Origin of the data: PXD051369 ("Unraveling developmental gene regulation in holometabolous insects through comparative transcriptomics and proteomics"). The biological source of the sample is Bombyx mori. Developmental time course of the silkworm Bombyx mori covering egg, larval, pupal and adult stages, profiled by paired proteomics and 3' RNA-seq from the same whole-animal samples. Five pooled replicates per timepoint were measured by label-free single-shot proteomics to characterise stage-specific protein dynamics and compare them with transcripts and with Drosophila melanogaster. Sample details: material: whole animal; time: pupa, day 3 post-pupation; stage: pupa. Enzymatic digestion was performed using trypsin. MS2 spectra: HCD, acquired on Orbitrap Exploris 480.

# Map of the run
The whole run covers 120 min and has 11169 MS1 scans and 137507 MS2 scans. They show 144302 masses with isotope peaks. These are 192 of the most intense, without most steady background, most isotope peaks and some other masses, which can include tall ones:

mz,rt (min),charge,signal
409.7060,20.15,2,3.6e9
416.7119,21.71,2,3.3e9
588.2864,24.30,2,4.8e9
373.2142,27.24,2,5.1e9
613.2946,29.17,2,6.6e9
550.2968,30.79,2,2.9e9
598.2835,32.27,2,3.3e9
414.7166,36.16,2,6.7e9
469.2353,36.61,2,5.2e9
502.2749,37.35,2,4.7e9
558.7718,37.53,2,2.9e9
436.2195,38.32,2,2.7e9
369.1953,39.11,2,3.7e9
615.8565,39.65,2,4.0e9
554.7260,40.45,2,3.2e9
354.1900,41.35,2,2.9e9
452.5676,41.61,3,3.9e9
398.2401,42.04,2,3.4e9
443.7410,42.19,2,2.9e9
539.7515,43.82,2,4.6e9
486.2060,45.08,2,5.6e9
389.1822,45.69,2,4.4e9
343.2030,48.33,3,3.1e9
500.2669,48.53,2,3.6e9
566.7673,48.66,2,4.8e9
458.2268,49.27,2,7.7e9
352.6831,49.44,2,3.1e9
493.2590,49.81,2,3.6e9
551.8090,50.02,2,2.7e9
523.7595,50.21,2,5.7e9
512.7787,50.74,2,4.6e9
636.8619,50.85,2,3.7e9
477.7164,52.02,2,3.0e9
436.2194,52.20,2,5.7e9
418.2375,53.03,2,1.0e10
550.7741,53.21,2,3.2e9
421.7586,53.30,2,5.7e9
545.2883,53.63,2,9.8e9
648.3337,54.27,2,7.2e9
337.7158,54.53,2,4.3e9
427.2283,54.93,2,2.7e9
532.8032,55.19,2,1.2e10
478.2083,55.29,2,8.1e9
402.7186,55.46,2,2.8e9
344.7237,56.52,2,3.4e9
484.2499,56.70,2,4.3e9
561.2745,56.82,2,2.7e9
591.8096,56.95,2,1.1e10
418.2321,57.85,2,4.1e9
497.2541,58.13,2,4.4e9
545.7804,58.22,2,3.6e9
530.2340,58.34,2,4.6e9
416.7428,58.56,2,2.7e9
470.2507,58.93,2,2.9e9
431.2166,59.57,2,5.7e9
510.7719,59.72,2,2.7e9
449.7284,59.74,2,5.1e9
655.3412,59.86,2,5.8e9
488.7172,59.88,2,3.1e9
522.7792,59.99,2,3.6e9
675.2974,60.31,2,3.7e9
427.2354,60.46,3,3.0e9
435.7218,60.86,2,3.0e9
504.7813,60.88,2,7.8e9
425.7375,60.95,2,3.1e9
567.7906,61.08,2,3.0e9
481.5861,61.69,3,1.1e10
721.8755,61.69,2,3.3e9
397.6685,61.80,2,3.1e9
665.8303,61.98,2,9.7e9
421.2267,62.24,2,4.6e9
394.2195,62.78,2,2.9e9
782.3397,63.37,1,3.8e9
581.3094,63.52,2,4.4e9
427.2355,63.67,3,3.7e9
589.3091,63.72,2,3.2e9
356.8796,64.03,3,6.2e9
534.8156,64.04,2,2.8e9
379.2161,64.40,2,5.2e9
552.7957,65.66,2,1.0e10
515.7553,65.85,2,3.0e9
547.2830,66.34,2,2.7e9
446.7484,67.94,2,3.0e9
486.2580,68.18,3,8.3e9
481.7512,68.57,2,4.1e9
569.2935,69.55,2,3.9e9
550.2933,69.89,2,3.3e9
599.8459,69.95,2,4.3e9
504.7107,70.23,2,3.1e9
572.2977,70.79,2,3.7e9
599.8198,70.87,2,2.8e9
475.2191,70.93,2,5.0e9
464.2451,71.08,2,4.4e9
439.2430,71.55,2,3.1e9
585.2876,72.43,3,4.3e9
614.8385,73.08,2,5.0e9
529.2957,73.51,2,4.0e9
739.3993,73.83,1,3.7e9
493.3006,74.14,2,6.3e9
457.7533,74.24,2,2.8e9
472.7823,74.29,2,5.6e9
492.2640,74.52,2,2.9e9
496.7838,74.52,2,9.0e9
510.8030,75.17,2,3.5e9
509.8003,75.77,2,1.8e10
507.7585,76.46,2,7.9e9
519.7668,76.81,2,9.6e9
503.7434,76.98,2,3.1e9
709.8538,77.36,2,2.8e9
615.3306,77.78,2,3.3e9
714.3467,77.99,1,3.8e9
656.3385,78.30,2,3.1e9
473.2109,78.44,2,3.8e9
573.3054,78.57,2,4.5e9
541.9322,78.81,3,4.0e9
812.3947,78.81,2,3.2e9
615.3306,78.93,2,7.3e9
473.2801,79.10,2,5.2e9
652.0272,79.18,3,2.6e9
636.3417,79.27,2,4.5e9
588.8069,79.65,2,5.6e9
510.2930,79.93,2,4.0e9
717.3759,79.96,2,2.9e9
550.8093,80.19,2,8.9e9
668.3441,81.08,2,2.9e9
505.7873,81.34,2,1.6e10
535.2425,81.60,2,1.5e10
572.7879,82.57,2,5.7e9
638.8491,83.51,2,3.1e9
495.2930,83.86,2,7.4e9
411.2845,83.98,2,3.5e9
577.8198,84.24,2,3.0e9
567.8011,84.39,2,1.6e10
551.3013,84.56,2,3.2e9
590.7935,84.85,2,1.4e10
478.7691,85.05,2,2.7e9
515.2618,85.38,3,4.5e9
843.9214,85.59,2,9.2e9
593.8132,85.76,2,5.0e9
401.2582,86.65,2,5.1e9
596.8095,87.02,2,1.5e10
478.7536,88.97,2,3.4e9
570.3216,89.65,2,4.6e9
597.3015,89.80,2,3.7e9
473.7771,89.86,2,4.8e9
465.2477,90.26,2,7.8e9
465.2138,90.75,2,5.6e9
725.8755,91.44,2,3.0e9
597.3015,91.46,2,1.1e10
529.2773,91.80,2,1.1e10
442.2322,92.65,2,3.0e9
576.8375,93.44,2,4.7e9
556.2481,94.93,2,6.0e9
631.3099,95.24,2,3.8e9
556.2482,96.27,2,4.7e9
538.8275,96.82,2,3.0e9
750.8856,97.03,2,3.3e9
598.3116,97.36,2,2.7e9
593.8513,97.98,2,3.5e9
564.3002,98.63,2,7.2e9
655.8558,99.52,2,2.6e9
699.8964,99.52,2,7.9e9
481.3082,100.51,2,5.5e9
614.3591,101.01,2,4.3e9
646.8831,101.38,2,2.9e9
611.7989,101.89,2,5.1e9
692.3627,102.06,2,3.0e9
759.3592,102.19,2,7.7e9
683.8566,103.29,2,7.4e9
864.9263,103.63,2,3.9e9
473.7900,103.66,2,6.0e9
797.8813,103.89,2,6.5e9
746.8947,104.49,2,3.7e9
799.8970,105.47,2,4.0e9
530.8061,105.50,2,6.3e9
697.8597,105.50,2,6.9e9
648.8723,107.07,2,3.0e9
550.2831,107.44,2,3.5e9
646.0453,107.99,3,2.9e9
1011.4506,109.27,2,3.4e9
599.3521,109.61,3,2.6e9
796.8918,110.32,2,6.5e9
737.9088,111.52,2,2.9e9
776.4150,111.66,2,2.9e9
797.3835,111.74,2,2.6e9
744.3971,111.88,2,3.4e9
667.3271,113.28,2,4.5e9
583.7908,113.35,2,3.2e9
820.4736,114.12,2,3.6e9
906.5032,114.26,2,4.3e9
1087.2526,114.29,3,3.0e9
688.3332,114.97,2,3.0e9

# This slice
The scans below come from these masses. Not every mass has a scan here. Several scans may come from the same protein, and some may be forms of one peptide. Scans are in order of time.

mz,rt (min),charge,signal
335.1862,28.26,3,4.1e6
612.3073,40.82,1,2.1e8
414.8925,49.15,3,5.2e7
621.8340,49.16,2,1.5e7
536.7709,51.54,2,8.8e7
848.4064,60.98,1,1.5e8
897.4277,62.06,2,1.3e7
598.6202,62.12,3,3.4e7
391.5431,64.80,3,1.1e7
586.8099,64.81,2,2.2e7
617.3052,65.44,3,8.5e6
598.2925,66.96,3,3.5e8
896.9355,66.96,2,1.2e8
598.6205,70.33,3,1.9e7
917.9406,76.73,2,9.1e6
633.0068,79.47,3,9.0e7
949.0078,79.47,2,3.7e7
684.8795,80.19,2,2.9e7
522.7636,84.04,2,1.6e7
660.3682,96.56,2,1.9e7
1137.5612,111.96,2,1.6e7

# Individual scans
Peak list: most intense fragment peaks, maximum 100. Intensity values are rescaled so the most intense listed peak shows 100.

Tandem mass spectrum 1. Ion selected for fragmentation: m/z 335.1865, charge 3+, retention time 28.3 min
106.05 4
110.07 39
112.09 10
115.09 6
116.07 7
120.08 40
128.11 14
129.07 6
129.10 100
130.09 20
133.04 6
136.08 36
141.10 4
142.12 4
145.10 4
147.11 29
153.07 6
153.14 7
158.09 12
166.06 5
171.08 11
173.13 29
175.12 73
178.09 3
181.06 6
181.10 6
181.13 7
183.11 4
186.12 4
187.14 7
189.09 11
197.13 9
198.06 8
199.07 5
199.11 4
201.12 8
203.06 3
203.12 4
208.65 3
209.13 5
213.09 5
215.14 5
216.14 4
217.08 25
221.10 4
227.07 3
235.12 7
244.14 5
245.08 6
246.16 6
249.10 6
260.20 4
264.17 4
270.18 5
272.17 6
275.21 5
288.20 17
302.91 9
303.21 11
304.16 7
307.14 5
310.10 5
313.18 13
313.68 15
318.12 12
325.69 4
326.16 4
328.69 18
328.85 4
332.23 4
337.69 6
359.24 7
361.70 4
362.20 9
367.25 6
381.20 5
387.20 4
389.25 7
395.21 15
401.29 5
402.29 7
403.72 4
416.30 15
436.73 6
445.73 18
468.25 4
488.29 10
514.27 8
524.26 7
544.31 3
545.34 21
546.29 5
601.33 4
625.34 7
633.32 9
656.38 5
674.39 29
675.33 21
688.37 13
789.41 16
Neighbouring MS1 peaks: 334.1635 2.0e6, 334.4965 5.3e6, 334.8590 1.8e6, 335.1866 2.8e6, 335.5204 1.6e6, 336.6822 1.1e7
Top candidate: LTDEEIKR
Confidence in the match: very strong
Next best: n/a
Source protein: a variant or close relative of Proteasome subunit beta (A0A8R2ALR6)
Labelled peaks:
mz,ion
175.12,y1
674.39,y5
545.34,y4
328.69,y5-H2O^2+
445.73,y7^2+
789.41,y6
395.21,y6^2+
416.30,y3
158.09,y1-NH3
303.21,y2
112.09,imm(R-NH3)
197.13,b2-H2O
187.14,a2
436.73,y7-H2O^2+
337.69,y5^2+
656.38,y5-H2O
215.14,b2
264.17,y4-H2O^2+
208.65,y3^2+

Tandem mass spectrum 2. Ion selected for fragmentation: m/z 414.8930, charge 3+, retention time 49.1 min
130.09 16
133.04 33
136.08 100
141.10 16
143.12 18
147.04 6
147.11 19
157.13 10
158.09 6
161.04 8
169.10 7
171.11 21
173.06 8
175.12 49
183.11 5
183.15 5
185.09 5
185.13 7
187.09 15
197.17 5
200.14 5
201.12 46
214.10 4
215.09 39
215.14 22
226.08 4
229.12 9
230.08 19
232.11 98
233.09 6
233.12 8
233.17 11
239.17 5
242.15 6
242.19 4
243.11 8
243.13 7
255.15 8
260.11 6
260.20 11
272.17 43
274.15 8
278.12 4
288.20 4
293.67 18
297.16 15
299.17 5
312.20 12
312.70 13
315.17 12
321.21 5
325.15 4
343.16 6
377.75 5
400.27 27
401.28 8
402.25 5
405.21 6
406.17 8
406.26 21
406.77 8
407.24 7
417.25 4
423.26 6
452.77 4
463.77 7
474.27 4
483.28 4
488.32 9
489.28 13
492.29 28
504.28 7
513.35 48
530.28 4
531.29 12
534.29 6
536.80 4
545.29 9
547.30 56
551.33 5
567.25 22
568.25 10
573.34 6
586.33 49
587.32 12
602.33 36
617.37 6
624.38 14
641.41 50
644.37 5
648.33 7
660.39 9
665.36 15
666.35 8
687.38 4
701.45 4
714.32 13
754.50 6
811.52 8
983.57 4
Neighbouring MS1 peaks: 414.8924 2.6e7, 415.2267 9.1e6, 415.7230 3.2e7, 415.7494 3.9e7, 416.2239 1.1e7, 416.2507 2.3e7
Top candidate: C(cam)VGDGLQLKPR
Confidence in the match: very strong
Next best: n/a
Source protein: Proteasome subunit beta (A0A8R2ALR6)
Labelled peaks:
mz,ion
232.11,a2
641.41,y5
175.12,y1
513.35,y4
272.17,y2
133.04,a1
492.29,y9^2+
400.27,y3
230.08,internal GDG
624.38,y5-NH3
312.70,y5-NH3^2+
811.52,y7
255.15,y2-NH3
463.77,y8^2+
158.09,y1-NH3
260.11,b2
343.16,internal GDGL
754.50,y6
377.75,y6^2+
321.21,y5^2+
299.17,internal GLQ
483.28,y9-H2O^2+
983.57,y9

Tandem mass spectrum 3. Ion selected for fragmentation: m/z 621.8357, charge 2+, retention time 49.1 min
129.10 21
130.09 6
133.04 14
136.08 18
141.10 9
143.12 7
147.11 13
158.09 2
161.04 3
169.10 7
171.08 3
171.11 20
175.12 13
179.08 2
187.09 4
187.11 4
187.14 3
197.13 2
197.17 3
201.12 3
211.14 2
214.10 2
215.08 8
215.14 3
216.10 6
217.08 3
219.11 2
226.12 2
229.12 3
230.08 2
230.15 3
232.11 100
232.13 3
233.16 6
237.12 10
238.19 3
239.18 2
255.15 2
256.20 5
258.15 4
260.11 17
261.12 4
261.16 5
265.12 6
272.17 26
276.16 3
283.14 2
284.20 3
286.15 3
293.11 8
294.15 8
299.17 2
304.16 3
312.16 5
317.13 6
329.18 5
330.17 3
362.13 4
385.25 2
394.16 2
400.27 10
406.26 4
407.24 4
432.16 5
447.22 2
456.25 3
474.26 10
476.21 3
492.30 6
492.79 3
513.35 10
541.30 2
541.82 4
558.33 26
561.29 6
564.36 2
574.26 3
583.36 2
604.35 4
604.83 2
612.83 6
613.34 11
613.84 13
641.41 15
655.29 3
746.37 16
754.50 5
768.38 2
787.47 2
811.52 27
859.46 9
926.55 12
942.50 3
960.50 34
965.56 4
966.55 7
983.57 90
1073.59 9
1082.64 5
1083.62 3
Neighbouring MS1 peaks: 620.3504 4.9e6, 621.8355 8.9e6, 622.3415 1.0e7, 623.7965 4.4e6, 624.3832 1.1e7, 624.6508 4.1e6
The same neutral mass as scan 2, in a different charge state and at about the same time. The peaks in common include that scan's y1, y2, y3, y4, y5, y6, y7 and y9.
Top candidate: C(cam)VGDGLQLKPR
Confidence in the match: very strong
Next best: n/a
Source protein: Proteasome subunit beta (A0A8R2ALR6)
Labelled peaks:
mz,ion
232.11,a2
983.57,y9
811.52,y7
272.17,y2
171.11,internal GL
260.11,b2
641.41,y5
133.04,a1
175.12,y1
926.55,y8
400.27,y3
513.35,y4
143.12,internal GL-CO
966.55,y9-NH3
612.83,precursor-H2O^2+
317.13,b3
1082.64,y10
754.50,y6
432.16,b4
406.26,y7^2+
541.82,y10^2+
965.56,y9-H2O
158.09,y1-NH3
299.17,internal GLQ
255.15,y2-NH3
230.08,internal GDG

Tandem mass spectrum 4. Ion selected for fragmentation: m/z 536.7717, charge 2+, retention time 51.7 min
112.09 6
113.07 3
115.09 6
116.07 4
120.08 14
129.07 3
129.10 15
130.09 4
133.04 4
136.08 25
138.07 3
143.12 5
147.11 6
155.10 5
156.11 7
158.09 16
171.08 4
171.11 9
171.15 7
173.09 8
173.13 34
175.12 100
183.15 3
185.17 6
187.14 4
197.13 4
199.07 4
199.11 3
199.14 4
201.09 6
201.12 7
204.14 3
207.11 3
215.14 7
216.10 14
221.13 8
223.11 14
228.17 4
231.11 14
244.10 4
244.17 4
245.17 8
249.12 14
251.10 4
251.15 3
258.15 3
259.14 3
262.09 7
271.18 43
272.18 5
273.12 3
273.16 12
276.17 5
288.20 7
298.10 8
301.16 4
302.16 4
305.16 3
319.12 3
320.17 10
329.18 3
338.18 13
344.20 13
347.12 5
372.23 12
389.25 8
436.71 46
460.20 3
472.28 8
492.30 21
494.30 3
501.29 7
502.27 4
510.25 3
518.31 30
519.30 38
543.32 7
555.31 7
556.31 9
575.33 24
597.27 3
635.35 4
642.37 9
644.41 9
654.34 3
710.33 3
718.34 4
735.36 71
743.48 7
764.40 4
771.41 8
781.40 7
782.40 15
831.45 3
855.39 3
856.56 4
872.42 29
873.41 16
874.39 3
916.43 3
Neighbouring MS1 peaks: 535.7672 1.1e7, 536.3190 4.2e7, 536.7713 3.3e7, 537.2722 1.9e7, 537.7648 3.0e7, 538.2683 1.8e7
Top candidate: SLHC(cam)WLTR
Confidence in the match: very strong
Next best: n/a
Source protein: Proteasome subunit beta (A0A8R2ALR6)
Labelled peaks:
mz,ion
175.12,y1
735.36,y5
436.71,y6^2+
173.13,a2
872.42,y6
575.33,y4
158.09,y1-NH3
338.18,b3
372.23,y3-NH3
320.17,b3-H2O
389.25,y3
201.12,b2
112.09,imm(R-NH3)
276.17,y2
133.04,imm(C(cam))
718.34,y5-NH3
258.15,y2-H2O
259.14,y2-NH3
460.20,internal C(cam)WL
855.39,y6-NH3

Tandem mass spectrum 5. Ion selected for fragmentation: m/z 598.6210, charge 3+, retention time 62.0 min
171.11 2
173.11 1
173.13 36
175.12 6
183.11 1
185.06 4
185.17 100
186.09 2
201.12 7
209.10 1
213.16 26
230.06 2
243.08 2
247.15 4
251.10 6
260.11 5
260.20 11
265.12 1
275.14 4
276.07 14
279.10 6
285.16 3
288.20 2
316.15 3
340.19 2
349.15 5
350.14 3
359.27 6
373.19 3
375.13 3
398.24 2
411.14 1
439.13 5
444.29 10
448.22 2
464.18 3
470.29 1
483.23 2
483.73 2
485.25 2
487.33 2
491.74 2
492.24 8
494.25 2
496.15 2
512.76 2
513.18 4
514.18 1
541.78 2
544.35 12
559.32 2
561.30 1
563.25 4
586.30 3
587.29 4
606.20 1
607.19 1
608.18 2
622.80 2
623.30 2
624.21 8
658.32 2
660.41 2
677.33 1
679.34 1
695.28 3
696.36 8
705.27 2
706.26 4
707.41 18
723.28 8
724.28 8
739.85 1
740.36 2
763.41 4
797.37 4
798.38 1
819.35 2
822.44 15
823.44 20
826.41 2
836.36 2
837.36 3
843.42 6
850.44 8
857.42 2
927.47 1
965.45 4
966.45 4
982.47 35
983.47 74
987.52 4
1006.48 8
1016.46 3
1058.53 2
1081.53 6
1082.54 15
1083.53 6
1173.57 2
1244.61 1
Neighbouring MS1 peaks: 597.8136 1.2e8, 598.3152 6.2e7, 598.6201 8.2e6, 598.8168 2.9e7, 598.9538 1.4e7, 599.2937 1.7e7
Top candidate: TVDYAADAHSGFN(deam)AVVR
Confidence in the match: very strong
Next best: n/a
Source protein: Putative cuticle protein (BmorCPR63, C0H6Q5)
Labelled peaks:
mz,ion
173.13,a2
444.29,y4
850.44,y8
201.12,b2
175.12,y1
587.29,y11^2+
763.41,y7
797.37,y15^2+
316.15,b3
658.32,y13^2+
494.25,y9^2+
1058.53,y10
1173.57,y11
485.25,y9-H2O^2+
623.30,y12^2+ isotope
559.32,y5
622.80,y12^2+
740.36,y14^2+ isotope
1244.61,y12
739.85,y14^2+
183.11,b2-H2O

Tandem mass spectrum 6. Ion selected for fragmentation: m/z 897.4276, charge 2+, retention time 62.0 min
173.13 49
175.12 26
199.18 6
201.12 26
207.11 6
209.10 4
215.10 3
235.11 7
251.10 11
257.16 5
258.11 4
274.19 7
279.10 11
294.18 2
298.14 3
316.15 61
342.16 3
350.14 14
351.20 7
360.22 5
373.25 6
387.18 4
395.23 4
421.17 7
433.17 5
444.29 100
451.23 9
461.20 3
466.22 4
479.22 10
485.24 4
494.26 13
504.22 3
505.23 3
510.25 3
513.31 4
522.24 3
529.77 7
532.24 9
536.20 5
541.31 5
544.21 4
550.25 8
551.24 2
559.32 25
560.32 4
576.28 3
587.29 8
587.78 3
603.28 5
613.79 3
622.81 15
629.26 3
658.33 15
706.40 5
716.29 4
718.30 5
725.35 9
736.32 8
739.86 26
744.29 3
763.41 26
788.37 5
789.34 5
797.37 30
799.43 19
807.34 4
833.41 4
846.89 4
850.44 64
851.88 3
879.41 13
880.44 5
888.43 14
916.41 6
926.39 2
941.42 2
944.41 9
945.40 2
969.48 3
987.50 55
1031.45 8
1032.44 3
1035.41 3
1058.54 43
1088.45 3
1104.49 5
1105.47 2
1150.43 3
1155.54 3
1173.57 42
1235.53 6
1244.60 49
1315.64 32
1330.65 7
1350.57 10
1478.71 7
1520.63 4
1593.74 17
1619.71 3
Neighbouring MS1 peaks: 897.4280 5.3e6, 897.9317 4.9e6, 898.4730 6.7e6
The same neutral mass as scan 5, in a different charge state and at about the same time. Recurring here: that scan's y10, y11, y11^2+, y12, y12^2+, y13^2+, y14^2+ and y15^2+.
Top candidate: TVDYAADAHSGFN(deam)AVVR
Confidence in the match: very strong
Next best: n/a
Source protein: Putative cuticle protein (BmorCPR63, C0H6Q5)
Labelled peaks:
mz,ion
444.29,y4
850.44,y8
316.15,b3
987.50,y9
173.13,a2
1244.60,y12
1058.54,y10
1173.57,y11
1315.64,y13
797.37,y15^2+
763.41,y7
739.86,y14^2+
175.12,y1
201.12,b2
559.32,y5
1593.74,y15
622.81,y12^2+
658.33,y13^2+
888.43,precursor-H2O^2+
350.14,internal DYA
494.26,y9^2+
279.10,internal DY
251.10,internal DY-CO
479.22,b4
1350.57,b13
944.41,b9
532.24,b5-H2O
587.29,y11^2+
550.25,b5
736.32,b7
1031.45,b10
1478.71,y14
529.77,y10^2+
274.19,y2
235.11,internal YA
421.17,internal DYAA
1235.53,b12
916.41,a9
373.25,y3
207.11,internal YA-CO
257.16,y2-NH3
603.28,b6-H2O
789.34,b8-H2O
788.37,y15-H2O^2+
718.30,b7-H2O
209.10,internal AH
833.41,y8-NH3
258.11,internal AAD
298.14,b3-H2O
215.10,internal VD
461.20,b4-H2O
969.48,y9-H2O

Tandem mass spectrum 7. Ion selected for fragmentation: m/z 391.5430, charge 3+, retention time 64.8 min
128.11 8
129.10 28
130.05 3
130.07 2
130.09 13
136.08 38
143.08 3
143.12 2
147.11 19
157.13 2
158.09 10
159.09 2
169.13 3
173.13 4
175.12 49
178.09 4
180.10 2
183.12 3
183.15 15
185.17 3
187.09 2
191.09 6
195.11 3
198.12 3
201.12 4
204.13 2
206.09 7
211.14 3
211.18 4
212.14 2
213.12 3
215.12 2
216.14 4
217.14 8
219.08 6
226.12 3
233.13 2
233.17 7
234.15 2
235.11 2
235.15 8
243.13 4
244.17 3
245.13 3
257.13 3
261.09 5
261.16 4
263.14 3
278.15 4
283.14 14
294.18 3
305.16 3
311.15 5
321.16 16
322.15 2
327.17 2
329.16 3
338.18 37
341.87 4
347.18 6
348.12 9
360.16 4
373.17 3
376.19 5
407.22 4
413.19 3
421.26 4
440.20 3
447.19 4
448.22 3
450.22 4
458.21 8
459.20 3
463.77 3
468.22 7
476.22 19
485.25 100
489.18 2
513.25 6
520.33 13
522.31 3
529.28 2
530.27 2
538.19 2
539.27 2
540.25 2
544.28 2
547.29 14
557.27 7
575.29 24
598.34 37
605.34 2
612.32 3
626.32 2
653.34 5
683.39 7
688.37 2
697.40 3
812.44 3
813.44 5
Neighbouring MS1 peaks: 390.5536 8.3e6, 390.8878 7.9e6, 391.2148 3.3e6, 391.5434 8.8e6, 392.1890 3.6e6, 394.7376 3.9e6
Top candidate: KSMEVLFYR
Confidence in the match: very strong
Next best: n/a
Source protein: Proteasome subunit beta (A0A8R2ALR6)
Labelled peaks:
mz,ion
485.25,y3
175.12,y1
136.08,imm(Y)
338.18,y2
598.34,y4
575.29,b5
476.22,b4
321.16,y2-NH3
547.29,a5
158.09,y1-NH3
348.12,internal SME
458.21,b4-H2O
233.17,internal LF-CO
468.22,y3-NH3
557.27,b5-H2O
219.08,internal SM
347.18,b3
191.09,internal SM-CO
261.09,internal ME
261.16,internal LF
360.16,internal MEV
216.14,b2
243.13,y3^2+
447.19,internal SMEV
448.22,a4
198.12,b2-H2O
697.40,y5
329.16,b3-H2O
688.37,b6
Probably co-isolated: FPLSLVHSNR (3+, m/z 390.55): b2 245.13, y3 376.19, y4 513.25, y5 612.32, y7 812.44

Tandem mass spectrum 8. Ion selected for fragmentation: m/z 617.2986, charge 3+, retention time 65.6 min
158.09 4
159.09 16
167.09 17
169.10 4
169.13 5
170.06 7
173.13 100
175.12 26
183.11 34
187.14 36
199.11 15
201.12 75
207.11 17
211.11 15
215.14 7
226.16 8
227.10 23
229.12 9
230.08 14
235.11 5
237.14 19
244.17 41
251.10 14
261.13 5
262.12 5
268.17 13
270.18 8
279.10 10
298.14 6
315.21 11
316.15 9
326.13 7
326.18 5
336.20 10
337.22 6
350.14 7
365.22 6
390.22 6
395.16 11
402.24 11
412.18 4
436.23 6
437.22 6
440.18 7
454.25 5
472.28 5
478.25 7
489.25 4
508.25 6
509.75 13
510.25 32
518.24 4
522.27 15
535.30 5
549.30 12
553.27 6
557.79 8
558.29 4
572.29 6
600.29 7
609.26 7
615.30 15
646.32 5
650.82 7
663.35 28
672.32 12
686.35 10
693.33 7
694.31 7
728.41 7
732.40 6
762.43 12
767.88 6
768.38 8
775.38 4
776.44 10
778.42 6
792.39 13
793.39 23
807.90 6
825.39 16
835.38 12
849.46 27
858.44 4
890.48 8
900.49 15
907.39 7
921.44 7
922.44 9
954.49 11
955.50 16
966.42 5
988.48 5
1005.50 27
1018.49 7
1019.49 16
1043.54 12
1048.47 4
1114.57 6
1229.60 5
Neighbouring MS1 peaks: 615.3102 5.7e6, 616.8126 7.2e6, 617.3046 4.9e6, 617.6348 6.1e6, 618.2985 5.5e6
Relative to scan 5, this peptide measures about 56.03 Da heavier. Shared peaks include scan 5's b2, b3 and y1. Shifted by that mass, divided by the ion's charge: scan 5's y9^2+ to 522.27, y10 to 1114.57, y11 to 1229.60, y11^2+ to 615.30, y12^2+ to 650.82.
Top candidate: TVDYAADAH(cam)SGFNAVVR
Confidence in the match: strong
Next best: n/a
Source protein: Putative cuticle protein (BmorCPR63, C0H6Q5)
Labelled peaks:
mz,ion
173.13,a2
201.12,b2
183.11,b2-H2O
849.46,y8
175.12,y1
825.39,y15^2+
615.30,y11^2+
522.27,y9^2+
1043.54,y9
762.43,y7
686.35,y13^2+
316.15,b3
557.79,y10^2+
270.18,internal AVV
768.38,y14^2+ isotope
650.82,y12^2+
350.14,internal DYA
767.88,y14^2+
298.14,b3-H2O
1114.57,y10
1229.60,y11
158.09,y1-NH3

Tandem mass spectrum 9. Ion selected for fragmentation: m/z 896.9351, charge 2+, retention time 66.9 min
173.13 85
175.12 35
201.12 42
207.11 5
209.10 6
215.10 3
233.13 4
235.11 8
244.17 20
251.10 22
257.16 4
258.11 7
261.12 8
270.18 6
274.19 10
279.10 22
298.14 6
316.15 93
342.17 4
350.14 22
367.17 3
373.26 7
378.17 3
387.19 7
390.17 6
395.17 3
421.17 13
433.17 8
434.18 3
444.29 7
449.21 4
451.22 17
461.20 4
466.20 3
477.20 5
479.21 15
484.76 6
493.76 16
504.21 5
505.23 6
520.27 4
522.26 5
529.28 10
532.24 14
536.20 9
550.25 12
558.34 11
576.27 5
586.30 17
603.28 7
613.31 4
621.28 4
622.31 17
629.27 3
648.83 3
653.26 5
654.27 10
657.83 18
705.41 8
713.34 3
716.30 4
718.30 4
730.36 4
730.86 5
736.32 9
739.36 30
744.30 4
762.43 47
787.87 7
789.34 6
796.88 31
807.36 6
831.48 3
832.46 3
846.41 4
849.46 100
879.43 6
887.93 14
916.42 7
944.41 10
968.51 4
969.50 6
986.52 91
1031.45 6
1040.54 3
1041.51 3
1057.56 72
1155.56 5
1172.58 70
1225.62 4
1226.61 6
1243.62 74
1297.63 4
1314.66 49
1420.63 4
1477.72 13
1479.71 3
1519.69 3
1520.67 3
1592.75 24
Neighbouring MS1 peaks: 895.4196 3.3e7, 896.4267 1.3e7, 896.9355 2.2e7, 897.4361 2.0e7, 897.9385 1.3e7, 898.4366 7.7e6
Against scan 8, this peptide measures about 57.02 Da lighter. The peaks in common include scan 8's b2, b3, y1, y7 and y8. Shifted by that mass, divided by the ion's charge: scan 8's y9 to 986.52, y9^2+ to 493.76, y10 to 1057.56, y10^2+ to 529.28, y11 to 1172.58.
Top candidate: TVDYAADAHSGFNAVVR
Confidence in the match: very strong
Next best: n/a
Source protein: Putative cuticle protein (BmorCPR63, C0H6Q5)
Labelled peaks:
mz,ion
849.46,y8
316.15,b3
986.52,y9
173.13,a2
1243.62,y12
1057.56,y10
1172.58,y11
1314.66,y13
762.43,y7
201.12,b2
175.12,y1
796.88,y15^2+
739.36,y14^2+
1592.75,y15
279.10,internal DY
251.10,internal DY-CO
350.14,internal DYA
657.83,y13^2+
622.31,y12^2+
493.76,y9^2+
479.21,b4
532.24,b5-H2O
887.93,precursor-H2O^2+
1477.72,y14
421.17,internal DYAA
550.25,b5
558.34,y5
529.28,y10^2+
274.19,y2
944.41,b9
736.32,b7
235.11,internal YA
705.41,y6
916.42,a9
787.87,y15-H2O^2+
444.29,y4
373.26,y3
603.28,b6-H2O
258.11,internal AAD
1031.45,b10
270.18,internal AVV
484.76,y9-H2O^2+
789.34,b8-H2O
209.10,internal AH
298.14,b3-H2O
807.36,b8
522.26,a5
1155.56,y11-NH3
207.11,internal YA-CO
730.86,y14-H2O^2+ isotope
846.41,y16^2+
257.16,y2-NH3
718.30,b7-H2O
461.20,b4-H2O
730.36,y14-H2O^2+
613.31,y12-H2O^2+
1225.62,y12-H2O
968.51,y9-H2O
449.21,internal VDYA
1297.63,y13-NH3
520.27,y10-H2O^2+
621.28,b6
1519.69,b15
1040.54,y10-NH3
215.10,internal VD
648.83,y13-H2O^2+
395.17,internal ADAH

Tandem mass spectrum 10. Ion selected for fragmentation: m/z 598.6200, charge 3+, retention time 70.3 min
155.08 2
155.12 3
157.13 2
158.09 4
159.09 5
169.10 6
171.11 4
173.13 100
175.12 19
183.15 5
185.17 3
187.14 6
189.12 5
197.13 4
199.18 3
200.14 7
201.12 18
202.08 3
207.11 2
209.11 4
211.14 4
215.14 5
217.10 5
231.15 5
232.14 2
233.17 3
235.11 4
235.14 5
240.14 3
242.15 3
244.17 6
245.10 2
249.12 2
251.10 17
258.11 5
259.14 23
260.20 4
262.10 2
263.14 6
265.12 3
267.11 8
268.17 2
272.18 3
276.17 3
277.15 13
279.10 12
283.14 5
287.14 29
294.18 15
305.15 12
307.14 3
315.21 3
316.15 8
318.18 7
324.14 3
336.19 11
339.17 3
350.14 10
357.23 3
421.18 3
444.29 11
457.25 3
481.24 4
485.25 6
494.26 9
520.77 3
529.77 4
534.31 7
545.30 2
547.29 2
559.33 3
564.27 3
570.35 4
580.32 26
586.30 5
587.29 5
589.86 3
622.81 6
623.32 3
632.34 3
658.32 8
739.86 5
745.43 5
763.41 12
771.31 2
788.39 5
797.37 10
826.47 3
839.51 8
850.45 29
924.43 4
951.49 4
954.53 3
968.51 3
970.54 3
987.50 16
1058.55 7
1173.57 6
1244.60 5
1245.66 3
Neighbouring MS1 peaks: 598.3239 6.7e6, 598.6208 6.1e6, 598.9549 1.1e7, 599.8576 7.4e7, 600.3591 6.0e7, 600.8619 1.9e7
Same neutral mass as scan 6, at another charge, but 8 min later. Shared peaks include that scan's y10^2+, y11, y11^2+, y12, y12^2+, y13^2+, y14^2+ and y15^2+.
Top candidate: TVDYAADAHSGFN(deam)AVVR
Confidence in the match: very strong
Next best: n/a
Source protein: Putative cuticle protein (BmorCPR63, C0H6Q5)
Labelled peaks:
mz,ion
173.13,a2
850.45,y8
175.12,y1
201.12,b2
251.10,internal DY-CO
987.50,y9
279.10,internal DY
763.41,y7
444.29,y4
797.37,y15^2+
350.14,internal DYA
494.26,y9^2+
658.32,y13^2+
316.15,b3
1058.55,y10
485.25,y9-H2O^2+
1173.57,y11
622.81,y12^2+
258.11,internal AAD
587.29,y11^2+
1244.60,y12
739.86,y14^2+
171.11,internal AV
529.77,y10^2+
209.11,internal AH
235.11,internal YA
158.09,y1-NH3
559.33,y5
520.77,y10-H2O^2+
207.11,internal YA-CO

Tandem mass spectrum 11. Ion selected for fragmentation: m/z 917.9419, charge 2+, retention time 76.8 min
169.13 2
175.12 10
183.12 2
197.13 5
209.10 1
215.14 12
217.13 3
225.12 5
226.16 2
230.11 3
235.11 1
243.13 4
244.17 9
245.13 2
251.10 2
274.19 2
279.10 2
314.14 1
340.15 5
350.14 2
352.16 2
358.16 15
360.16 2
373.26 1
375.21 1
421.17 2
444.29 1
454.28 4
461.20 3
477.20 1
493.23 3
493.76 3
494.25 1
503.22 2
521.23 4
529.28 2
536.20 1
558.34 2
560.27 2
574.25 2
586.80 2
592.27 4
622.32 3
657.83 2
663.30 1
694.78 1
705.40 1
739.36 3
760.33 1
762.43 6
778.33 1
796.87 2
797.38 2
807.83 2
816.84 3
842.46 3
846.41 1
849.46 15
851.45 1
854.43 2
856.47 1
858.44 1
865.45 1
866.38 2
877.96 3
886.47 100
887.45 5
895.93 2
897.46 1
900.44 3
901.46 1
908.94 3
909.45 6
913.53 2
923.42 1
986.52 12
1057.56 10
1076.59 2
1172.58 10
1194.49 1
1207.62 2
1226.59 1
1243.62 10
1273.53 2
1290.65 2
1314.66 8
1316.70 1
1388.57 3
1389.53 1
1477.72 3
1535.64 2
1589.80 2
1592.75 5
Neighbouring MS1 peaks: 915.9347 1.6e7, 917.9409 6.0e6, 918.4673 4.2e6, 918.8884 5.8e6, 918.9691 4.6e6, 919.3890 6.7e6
Against scan 8, the neutral mass is about 15.00 Da lighter. Shared peaks include that scan's y1, y7 and y8.
Top candidate: (ac)-TVDYAADAHSGFNAVVR
Confidence in the match: strong
Next best: n/a
Source protein: Putative cuticle protein (BmorCPR63, C0H6Q5)
Labelled peaks:
mz,ion
849.46,y8
358.16,b3
215.14,a2
986.52,y9
1172.58,y11
1243.62,y12
175.12,y1
1057.56,y10
1314.66,y13
909.45,precursor-H2O^2+ isotope
762.43,y7
225.12,b2-H2O
340.15,b3-H2O
1592.75,y15
521.23,b4
243.13,b2
592.27,b5
739.36,y14^2+
908.94,precursor-H2O^2+
1477.72,y14
493.76,y9^2+
493.23,a4
622.32,y12^2+
797.38,y15^2+ isotope
574.25,b5-H2O
350.14,internal DYA
657.83,y13^2+
796.87,y15^2+
586.80,y11^2+
279.10,internal DY
503.22,b4-H2O
529.28,y10^2+
558.34,y5
421.17,internal DYAA
251.10,internal DY-CO
274.19,y2
705.40,y6
373.26,y3
663.30,b6
209.10,internal AH
1226.59,y12-NH3
846.41,y16^2+
778.33,b7
444.29,y4
235.11,internal YA

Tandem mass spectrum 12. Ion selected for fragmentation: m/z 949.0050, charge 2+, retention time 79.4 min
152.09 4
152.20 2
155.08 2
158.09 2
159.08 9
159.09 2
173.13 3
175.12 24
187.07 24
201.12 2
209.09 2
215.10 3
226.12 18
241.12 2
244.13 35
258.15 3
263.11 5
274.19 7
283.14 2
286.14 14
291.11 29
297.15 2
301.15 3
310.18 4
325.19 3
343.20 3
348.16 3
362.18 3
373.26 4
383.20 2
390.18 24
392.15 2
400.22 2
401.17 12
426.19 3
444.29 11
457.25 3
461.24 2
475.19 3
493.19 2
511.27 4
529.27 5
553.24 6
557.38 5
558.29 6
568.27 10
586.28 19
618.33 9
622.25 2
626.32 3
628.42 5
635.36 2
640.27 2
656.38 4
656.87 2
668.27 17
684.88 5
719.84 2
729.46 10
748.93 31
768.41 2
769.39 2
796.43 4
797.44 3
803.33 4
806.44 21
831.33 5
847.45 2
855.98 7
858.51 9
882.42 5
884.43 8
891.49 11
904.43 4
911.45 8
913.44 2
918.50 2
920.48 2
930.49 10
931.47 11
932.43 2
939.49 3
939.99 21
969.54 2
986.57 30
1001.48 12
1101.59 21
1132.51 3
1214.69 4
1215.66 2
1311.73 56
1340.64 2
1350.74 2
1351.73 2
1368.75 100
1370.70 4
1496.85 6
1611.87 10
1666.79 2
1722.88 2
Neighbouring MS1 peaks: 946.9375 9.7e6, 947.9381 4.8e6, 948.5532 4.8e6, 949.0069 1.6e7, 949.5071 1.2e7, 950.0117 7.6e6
Top candidate: DAVDKGPLDQETAIAVVR
Confidence in the match: very strong
Next best: n/a
Source protein: Proteasome subunit beta (A0A8R2ALR6)
Labelled peaks:
mz,ion
1368.75,y13
1311.73,y12
244.13,internal DK
748.93,y14^2+
986.57,y9
175.12,y1
187.07,b2
1101.59,y10
806.44,y15^2+
586.28,b6
286.14,b3
401.17,b4
891.49,y17^2+
444.29,y4
729.46,y7
568.27,b6-H2O
1611.87,y15
159.08,a2
858.51,y8
911.45,b9
855.98,y16^2+
274.19,y2
1496.85,y14
558.29,a6
628.42,y6
684.88,y13^2+
529.27,b5
557.38,y5
373.26,y3
1214.69,y11
796.43,b8
215.10,internal VD
301.15,internal DKG
797.44,y15-H2O^2+
258.15,a3
969.54,y9-NH3
400.22,internal VDKG
1351.73,y13-NH3
158.09,y1-NH3
1350.74,y13-H2O
1722.88,b17
155.08,internal GP
1340.64,b13
383.20,internal GPLD

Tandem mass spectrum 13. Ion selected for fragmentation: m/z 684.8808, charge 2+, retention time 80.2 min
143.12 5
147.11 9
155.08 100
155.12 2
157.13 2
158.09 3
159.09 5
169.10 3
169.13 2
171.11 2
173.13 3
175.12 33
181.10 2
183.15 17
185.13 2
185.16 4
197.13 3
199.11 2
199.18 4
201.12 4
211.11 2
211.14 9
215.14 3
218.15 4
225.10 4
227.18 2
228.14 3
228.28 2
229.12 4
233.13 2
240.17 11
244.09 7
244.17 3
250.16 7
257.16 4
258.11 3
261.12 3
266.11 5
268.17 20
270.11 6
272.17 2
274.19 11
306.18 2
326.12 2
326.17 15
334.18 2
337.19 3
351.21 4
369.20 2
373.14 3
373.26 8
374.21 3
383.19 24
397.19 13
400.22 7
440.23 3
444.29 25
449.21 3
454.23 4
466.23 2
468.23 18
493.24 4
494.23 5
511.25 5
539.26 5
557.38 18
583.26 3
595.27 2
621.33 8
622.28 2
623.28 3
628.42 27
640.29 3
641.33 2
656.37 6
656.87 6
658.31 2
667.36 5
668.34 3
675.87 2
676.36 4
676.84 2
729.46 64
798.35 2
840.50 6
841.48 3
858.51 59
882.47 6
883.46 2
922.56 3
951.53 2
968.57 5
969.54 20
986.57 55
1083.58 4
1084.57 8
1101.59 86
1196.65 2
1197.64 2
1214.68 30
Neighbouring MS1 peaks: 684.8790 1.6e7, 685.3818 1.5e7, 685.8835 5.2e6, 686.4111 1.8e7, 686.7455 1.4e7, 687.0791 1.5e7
Compared with scan 12, the neutral mass is about 528.25 Da lighter. The peaks in common include that scan's y4, y5, y6, y7, y8, y9, y10 and y11. Shifted by that mass: that scan's b9 to 383.19 (b4 here).
Top candidate: GPLDQETAIAVVR
Confidence in the match: very strong
Next best: n/a
Source protein: Proteasome subunit beta (A0A8R2ALR6)
Labelled peaks:
mz,ion
155.08,b2
1101.59,y10
729.46,y7
858.51,y8
986.57,y9
175.12,y1
1214.68,y11
628.42,y6
444.29,y4
383.19,b4
268.17,b3
969.54,y9-NH3
557.38,y5
183.15,internal PL-CO
326.17,internal PLD
240.17,a3
274.19,y2
211.14,internal PL
1084.57,y10-NH3
373.26,y3
250.16,b3-H2O
244.09,internal DQ
840.50,y8-H2O
656.87,y12^2+ isotope
656.37,y12^2+
511.25,b5
494.23,b5-NH3
143.12,internal AV-CO
257.16,y2-NH3
201.12,internal LD-CO
676.36,precursor-NH3^2+
1083.58,y10-H2O
493.24,b5-H2O
229.12,internal LD
454.23,internal PLDQ
258.11,internal QE
841.48,y8-NH3
373.14,internal DQE
640.29,b6
158.09,y1-NH3
622.28,b6-H2O
1197.64,y11-NH3
157.13,internal AI-CO
171.11,internal AV
675.87,precursor-H2O^2+
185.13,internal AI

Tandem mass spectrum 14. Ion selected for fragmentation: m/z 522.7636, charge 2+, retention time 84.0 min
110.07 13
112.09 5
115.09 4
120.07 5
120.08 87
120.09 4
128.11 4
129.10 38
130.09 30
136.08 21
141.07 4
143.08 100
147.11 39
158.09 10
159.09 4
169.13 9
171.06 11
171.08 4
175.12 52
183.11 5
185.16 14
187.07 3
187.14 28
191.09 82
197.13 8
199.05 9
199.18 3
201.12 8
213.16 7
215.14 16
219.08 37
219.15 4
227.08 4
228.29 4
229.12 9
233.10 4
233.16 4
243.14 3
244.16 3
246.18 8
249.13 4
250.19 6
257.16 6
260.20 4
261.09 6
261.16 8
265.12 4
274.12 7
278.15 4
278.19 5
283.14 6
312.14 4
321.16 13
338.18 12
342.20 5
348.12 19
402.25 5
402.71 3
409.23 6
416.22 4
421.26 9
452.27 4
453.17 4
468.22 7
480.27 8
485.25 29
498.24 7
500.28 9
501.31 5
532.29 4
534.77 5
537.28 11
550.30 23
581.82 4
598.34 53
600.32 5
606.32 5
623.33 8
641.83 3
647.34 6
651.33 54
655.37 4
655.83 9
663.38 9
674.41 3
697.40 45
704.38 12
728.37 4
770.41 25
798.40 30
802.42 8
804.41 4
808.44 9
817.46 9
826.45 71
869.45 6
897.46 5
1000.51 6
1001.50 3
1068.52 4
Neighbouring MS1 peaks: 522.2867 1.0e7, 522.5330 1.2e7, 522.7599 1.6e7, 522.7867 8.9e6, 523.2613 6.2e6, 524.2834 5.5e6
Relative to scan 7, the neutral mass is about 128.09 Da lighter. Shared peaks include that scan's y1, y2, y3, y4 and y5. Moved by the same mass: scan 7's b3 to 219.08 (b2 here), b4 to 348.12 (b3 here).
Top candidate: SMEVLFYR
Confidence in the match: very strong
Next best: n/a
Source protein: Proteasome subunit beta (A0A8R2ALR6)
Labelled peaks:
mz,ion
120.08,imm(F)
191.09,a2
826.45,y6
598.34,y4
175.12,y1
697.40,y5
219.08,b2
485.25,y3
136.08,imm(Y)
348.12,b3
185.16,internal VL-CO
321.16,y2-NH3
338.18,y2
158.09,y1-NH3
808.44,y6-H2O
229.12,internal EV
261.16,internal LF
201.12,internal EV-CO
213.16,internal VL
468.22,y3-NH3
261.09,internal ME
342.20,internal EVL
112.09,imm(R-NH3)
233.16,internal LF-CO
233.10,internal ME-CO

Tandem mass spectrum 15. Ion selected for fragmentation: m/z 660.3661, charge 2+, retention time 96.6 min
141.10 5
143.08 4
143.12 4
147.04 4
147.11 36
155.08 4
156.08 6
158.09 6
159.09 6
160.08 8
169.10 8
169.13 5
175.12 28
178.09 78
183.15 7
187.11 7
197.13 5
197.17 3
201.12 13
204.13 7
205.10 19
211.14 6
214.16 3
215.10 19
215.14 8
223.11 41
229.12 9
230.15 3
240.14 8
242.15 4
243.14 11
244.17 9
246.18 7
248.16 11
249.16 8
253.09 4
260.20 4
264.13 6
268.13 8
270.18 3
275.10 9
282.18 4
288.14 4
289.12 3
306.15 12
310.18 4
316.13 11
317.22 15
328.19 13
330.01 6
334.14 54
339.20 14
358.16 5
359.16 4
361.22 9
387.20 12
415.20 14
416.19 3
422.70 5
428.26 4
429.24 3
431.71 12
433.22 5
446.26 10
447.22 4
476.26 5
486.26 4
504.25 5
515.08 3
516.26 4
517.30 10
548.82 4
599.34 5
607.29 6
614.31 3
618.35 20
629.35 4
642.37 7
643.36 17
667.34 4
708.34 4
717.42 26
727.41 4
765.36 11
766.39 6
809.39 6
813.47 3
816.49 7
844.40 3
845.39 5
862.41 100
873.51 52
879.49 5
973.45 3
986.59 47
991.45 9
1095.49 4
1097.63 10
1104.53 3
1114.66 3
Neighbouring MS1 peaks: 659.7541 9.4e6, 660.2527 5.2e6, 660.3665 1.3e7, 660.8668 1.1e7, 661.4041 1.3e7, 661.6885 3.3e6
Top candidate: (ac)-YQLGVVTAEGIK
Confidence in the match: strong
Next best: n/a
Source protein: Proteasome subunit beta (A0A8R2ALR6)
Labelled peaks:
mz,ion
178.09,a1
334.14,b2
873.51,y9
986.59,y10
147.11,y1
717.42,y7
618.35,y6
317.22,y3
306.15,a2
316.13,b2-H2O
446.26,y4
517.30,y5
1097.63,y11-NH3
816.49,y8
504.25,b4
359.16,internal TAEG
428.26,y4-H2O
260.20,y2
548.82,y11-H2O^2+
1114.66,y11
429.24,y4-NH3
270.18,internal LGV

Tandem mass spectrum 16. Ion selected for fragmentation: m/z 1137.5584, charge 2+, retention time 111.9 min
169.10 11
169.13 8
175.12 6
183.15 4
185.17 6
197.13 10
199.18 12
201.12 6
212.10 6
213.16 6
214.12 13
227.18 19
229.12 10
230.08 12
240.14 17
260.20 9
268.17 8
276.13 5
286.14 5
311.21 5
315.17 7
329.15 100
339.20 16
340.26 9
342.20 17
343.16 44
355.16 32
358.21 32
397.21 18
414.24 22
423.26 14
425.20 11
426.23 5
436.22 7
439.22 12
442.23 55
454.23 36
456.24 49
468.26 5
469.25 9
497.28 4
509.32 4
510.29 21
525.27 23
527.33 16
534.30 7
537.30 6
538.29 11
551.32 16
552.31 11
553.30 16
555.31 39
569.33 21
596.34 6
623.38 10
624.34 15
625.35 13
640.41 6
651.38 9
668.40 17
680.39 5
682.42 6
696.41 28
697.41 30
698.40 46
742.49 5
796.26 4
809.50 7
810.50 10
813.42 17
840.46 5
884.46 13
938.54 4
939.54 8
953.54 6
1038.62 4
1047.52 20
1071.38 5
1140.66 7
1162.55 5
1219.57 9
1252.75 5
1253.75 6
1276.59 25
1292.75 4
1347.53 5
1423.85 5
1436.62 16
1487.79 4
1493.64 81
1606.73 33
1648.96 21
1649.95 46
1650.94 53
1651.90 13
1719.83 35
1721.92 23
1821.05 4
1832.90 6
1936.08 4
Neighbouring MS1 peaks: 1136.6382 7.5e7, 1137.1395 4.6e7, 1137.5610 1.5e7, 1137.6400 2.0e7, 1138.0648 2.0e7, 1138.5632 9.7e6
Top candidate: VNDLILLGC(cam)GGDYADFQYLK
Confidence in the match: very strong
Next best: n/a
Source protein: Proteasome subunit beta (A0A8R2ALR6)
Labelled peaks:
mz,ion
329.15,b3
1493.64,y13
442.23,b4
456.24,internal NDLI
698.40,y5
343.16,internal NDL
555.31,b5
1606.73,y14
1276.59,y11
414.24,a4
1047.52,y8
342.20,internal DLI
668.40,b6
813.42,y6
551.32,y4
1436.62,y12
423.26,y3
884.46,y7
214.12,b2
230.08,internal GGD
538.29,b5-NH3
425.20,b4-NH3
340.26,internal LIL
651.38,b6-NH3
260.20,y2
1219.57,y10
534.30,y4-NH3
1832.90,y16
640.41,a6
537.30,b5-H2O
1162.55,y9
Probably co-isolated: VPAADVAPEGLLTVELPIQPNK (2+, m/z 1136.13): b2 197.13, b3 268.17, b4 339.20, y3 358.21, b5 454.23, b6 553.30, b7 624.34, y6 696.41, y8 938.54

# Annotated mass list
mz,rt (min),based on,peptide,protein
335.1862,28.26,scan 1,LTDEEIKR,a variant or close relative of Proteasome subunit beta (A0A8R2ALR6)
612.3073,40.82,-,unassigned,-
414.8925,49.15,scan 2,C(cam)VGDGLQLKPR,Proteasome subunit beta (A0A8R2ALR6)
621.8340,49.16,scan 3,C(cam)VGDGLQLKPR,Proteasome subunit beta (A0A8R2ALR6)
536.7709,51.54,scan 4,SLHC(cam)WLTR,Proteasome subunit beta (A0A8R2ALR6)
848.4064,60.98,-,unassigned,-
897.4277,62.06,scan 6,TVDYAADAHSGFN(deam)AVVR,BmorCPR63
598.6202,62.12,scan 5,TVDYAADAHSGFN(deam)AVVR,BmorCPR63
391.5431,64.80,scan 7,KSMEVLFYR,Proteasome subunit beta (A0A8R2ALR6)
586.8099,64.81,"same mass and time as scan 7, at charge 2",KSMEVLFYR,Proteasome subunit beta (A0A8R2ALR6)
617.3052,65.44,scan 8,TVDYAADAH(cam)SGFNAVVR,BmorCPR63
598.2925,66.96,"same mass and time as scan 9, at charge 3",TVDYAADAHSGFNAVVR,BmorCPR63
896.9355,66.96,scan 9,TVDYAADAHSGFNAVVR,BmorCPR63
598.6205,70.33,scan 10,TVDYAADAHSGFN(deam)AVVR,BmorCPR63
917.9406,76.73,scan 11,(ac)-TVDYAADAHSGFNAVVR,BmorCPR63
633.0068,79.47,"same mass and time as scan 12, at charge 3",DAVDKGPLDQETAIAVVR,Proteasome subunit beta (A0A8R2ALR6)
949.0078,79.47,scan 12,DAVDKGPLDQETAIAVVR,Proteasome subunit beta (A0A8R2ALR6)
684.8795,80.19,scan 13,GPLDQETAIAVVR,Proteasome subunit beta (A0A8R2ALR6)
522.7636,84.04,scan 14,SMEVLFYR,Proteasome subunit beta (A0A8R2ALR6)
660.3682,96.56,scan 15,(ac)-YQLGVVTAEGIK,Proteasome subunit beta (A0A8R2ALR6)
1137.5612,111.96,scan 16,VNDLILLGC(cam)GGDYADFQYLK,Proteasome subunit beta (A0A8R2ALR6)

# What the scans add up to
- Scans 1, 2, 3, 4, 7, 12, 13, 14, 15 and 16: 9 peptides of Proteasome subunit beta (A0A8R2ALR6) or of its close relatives.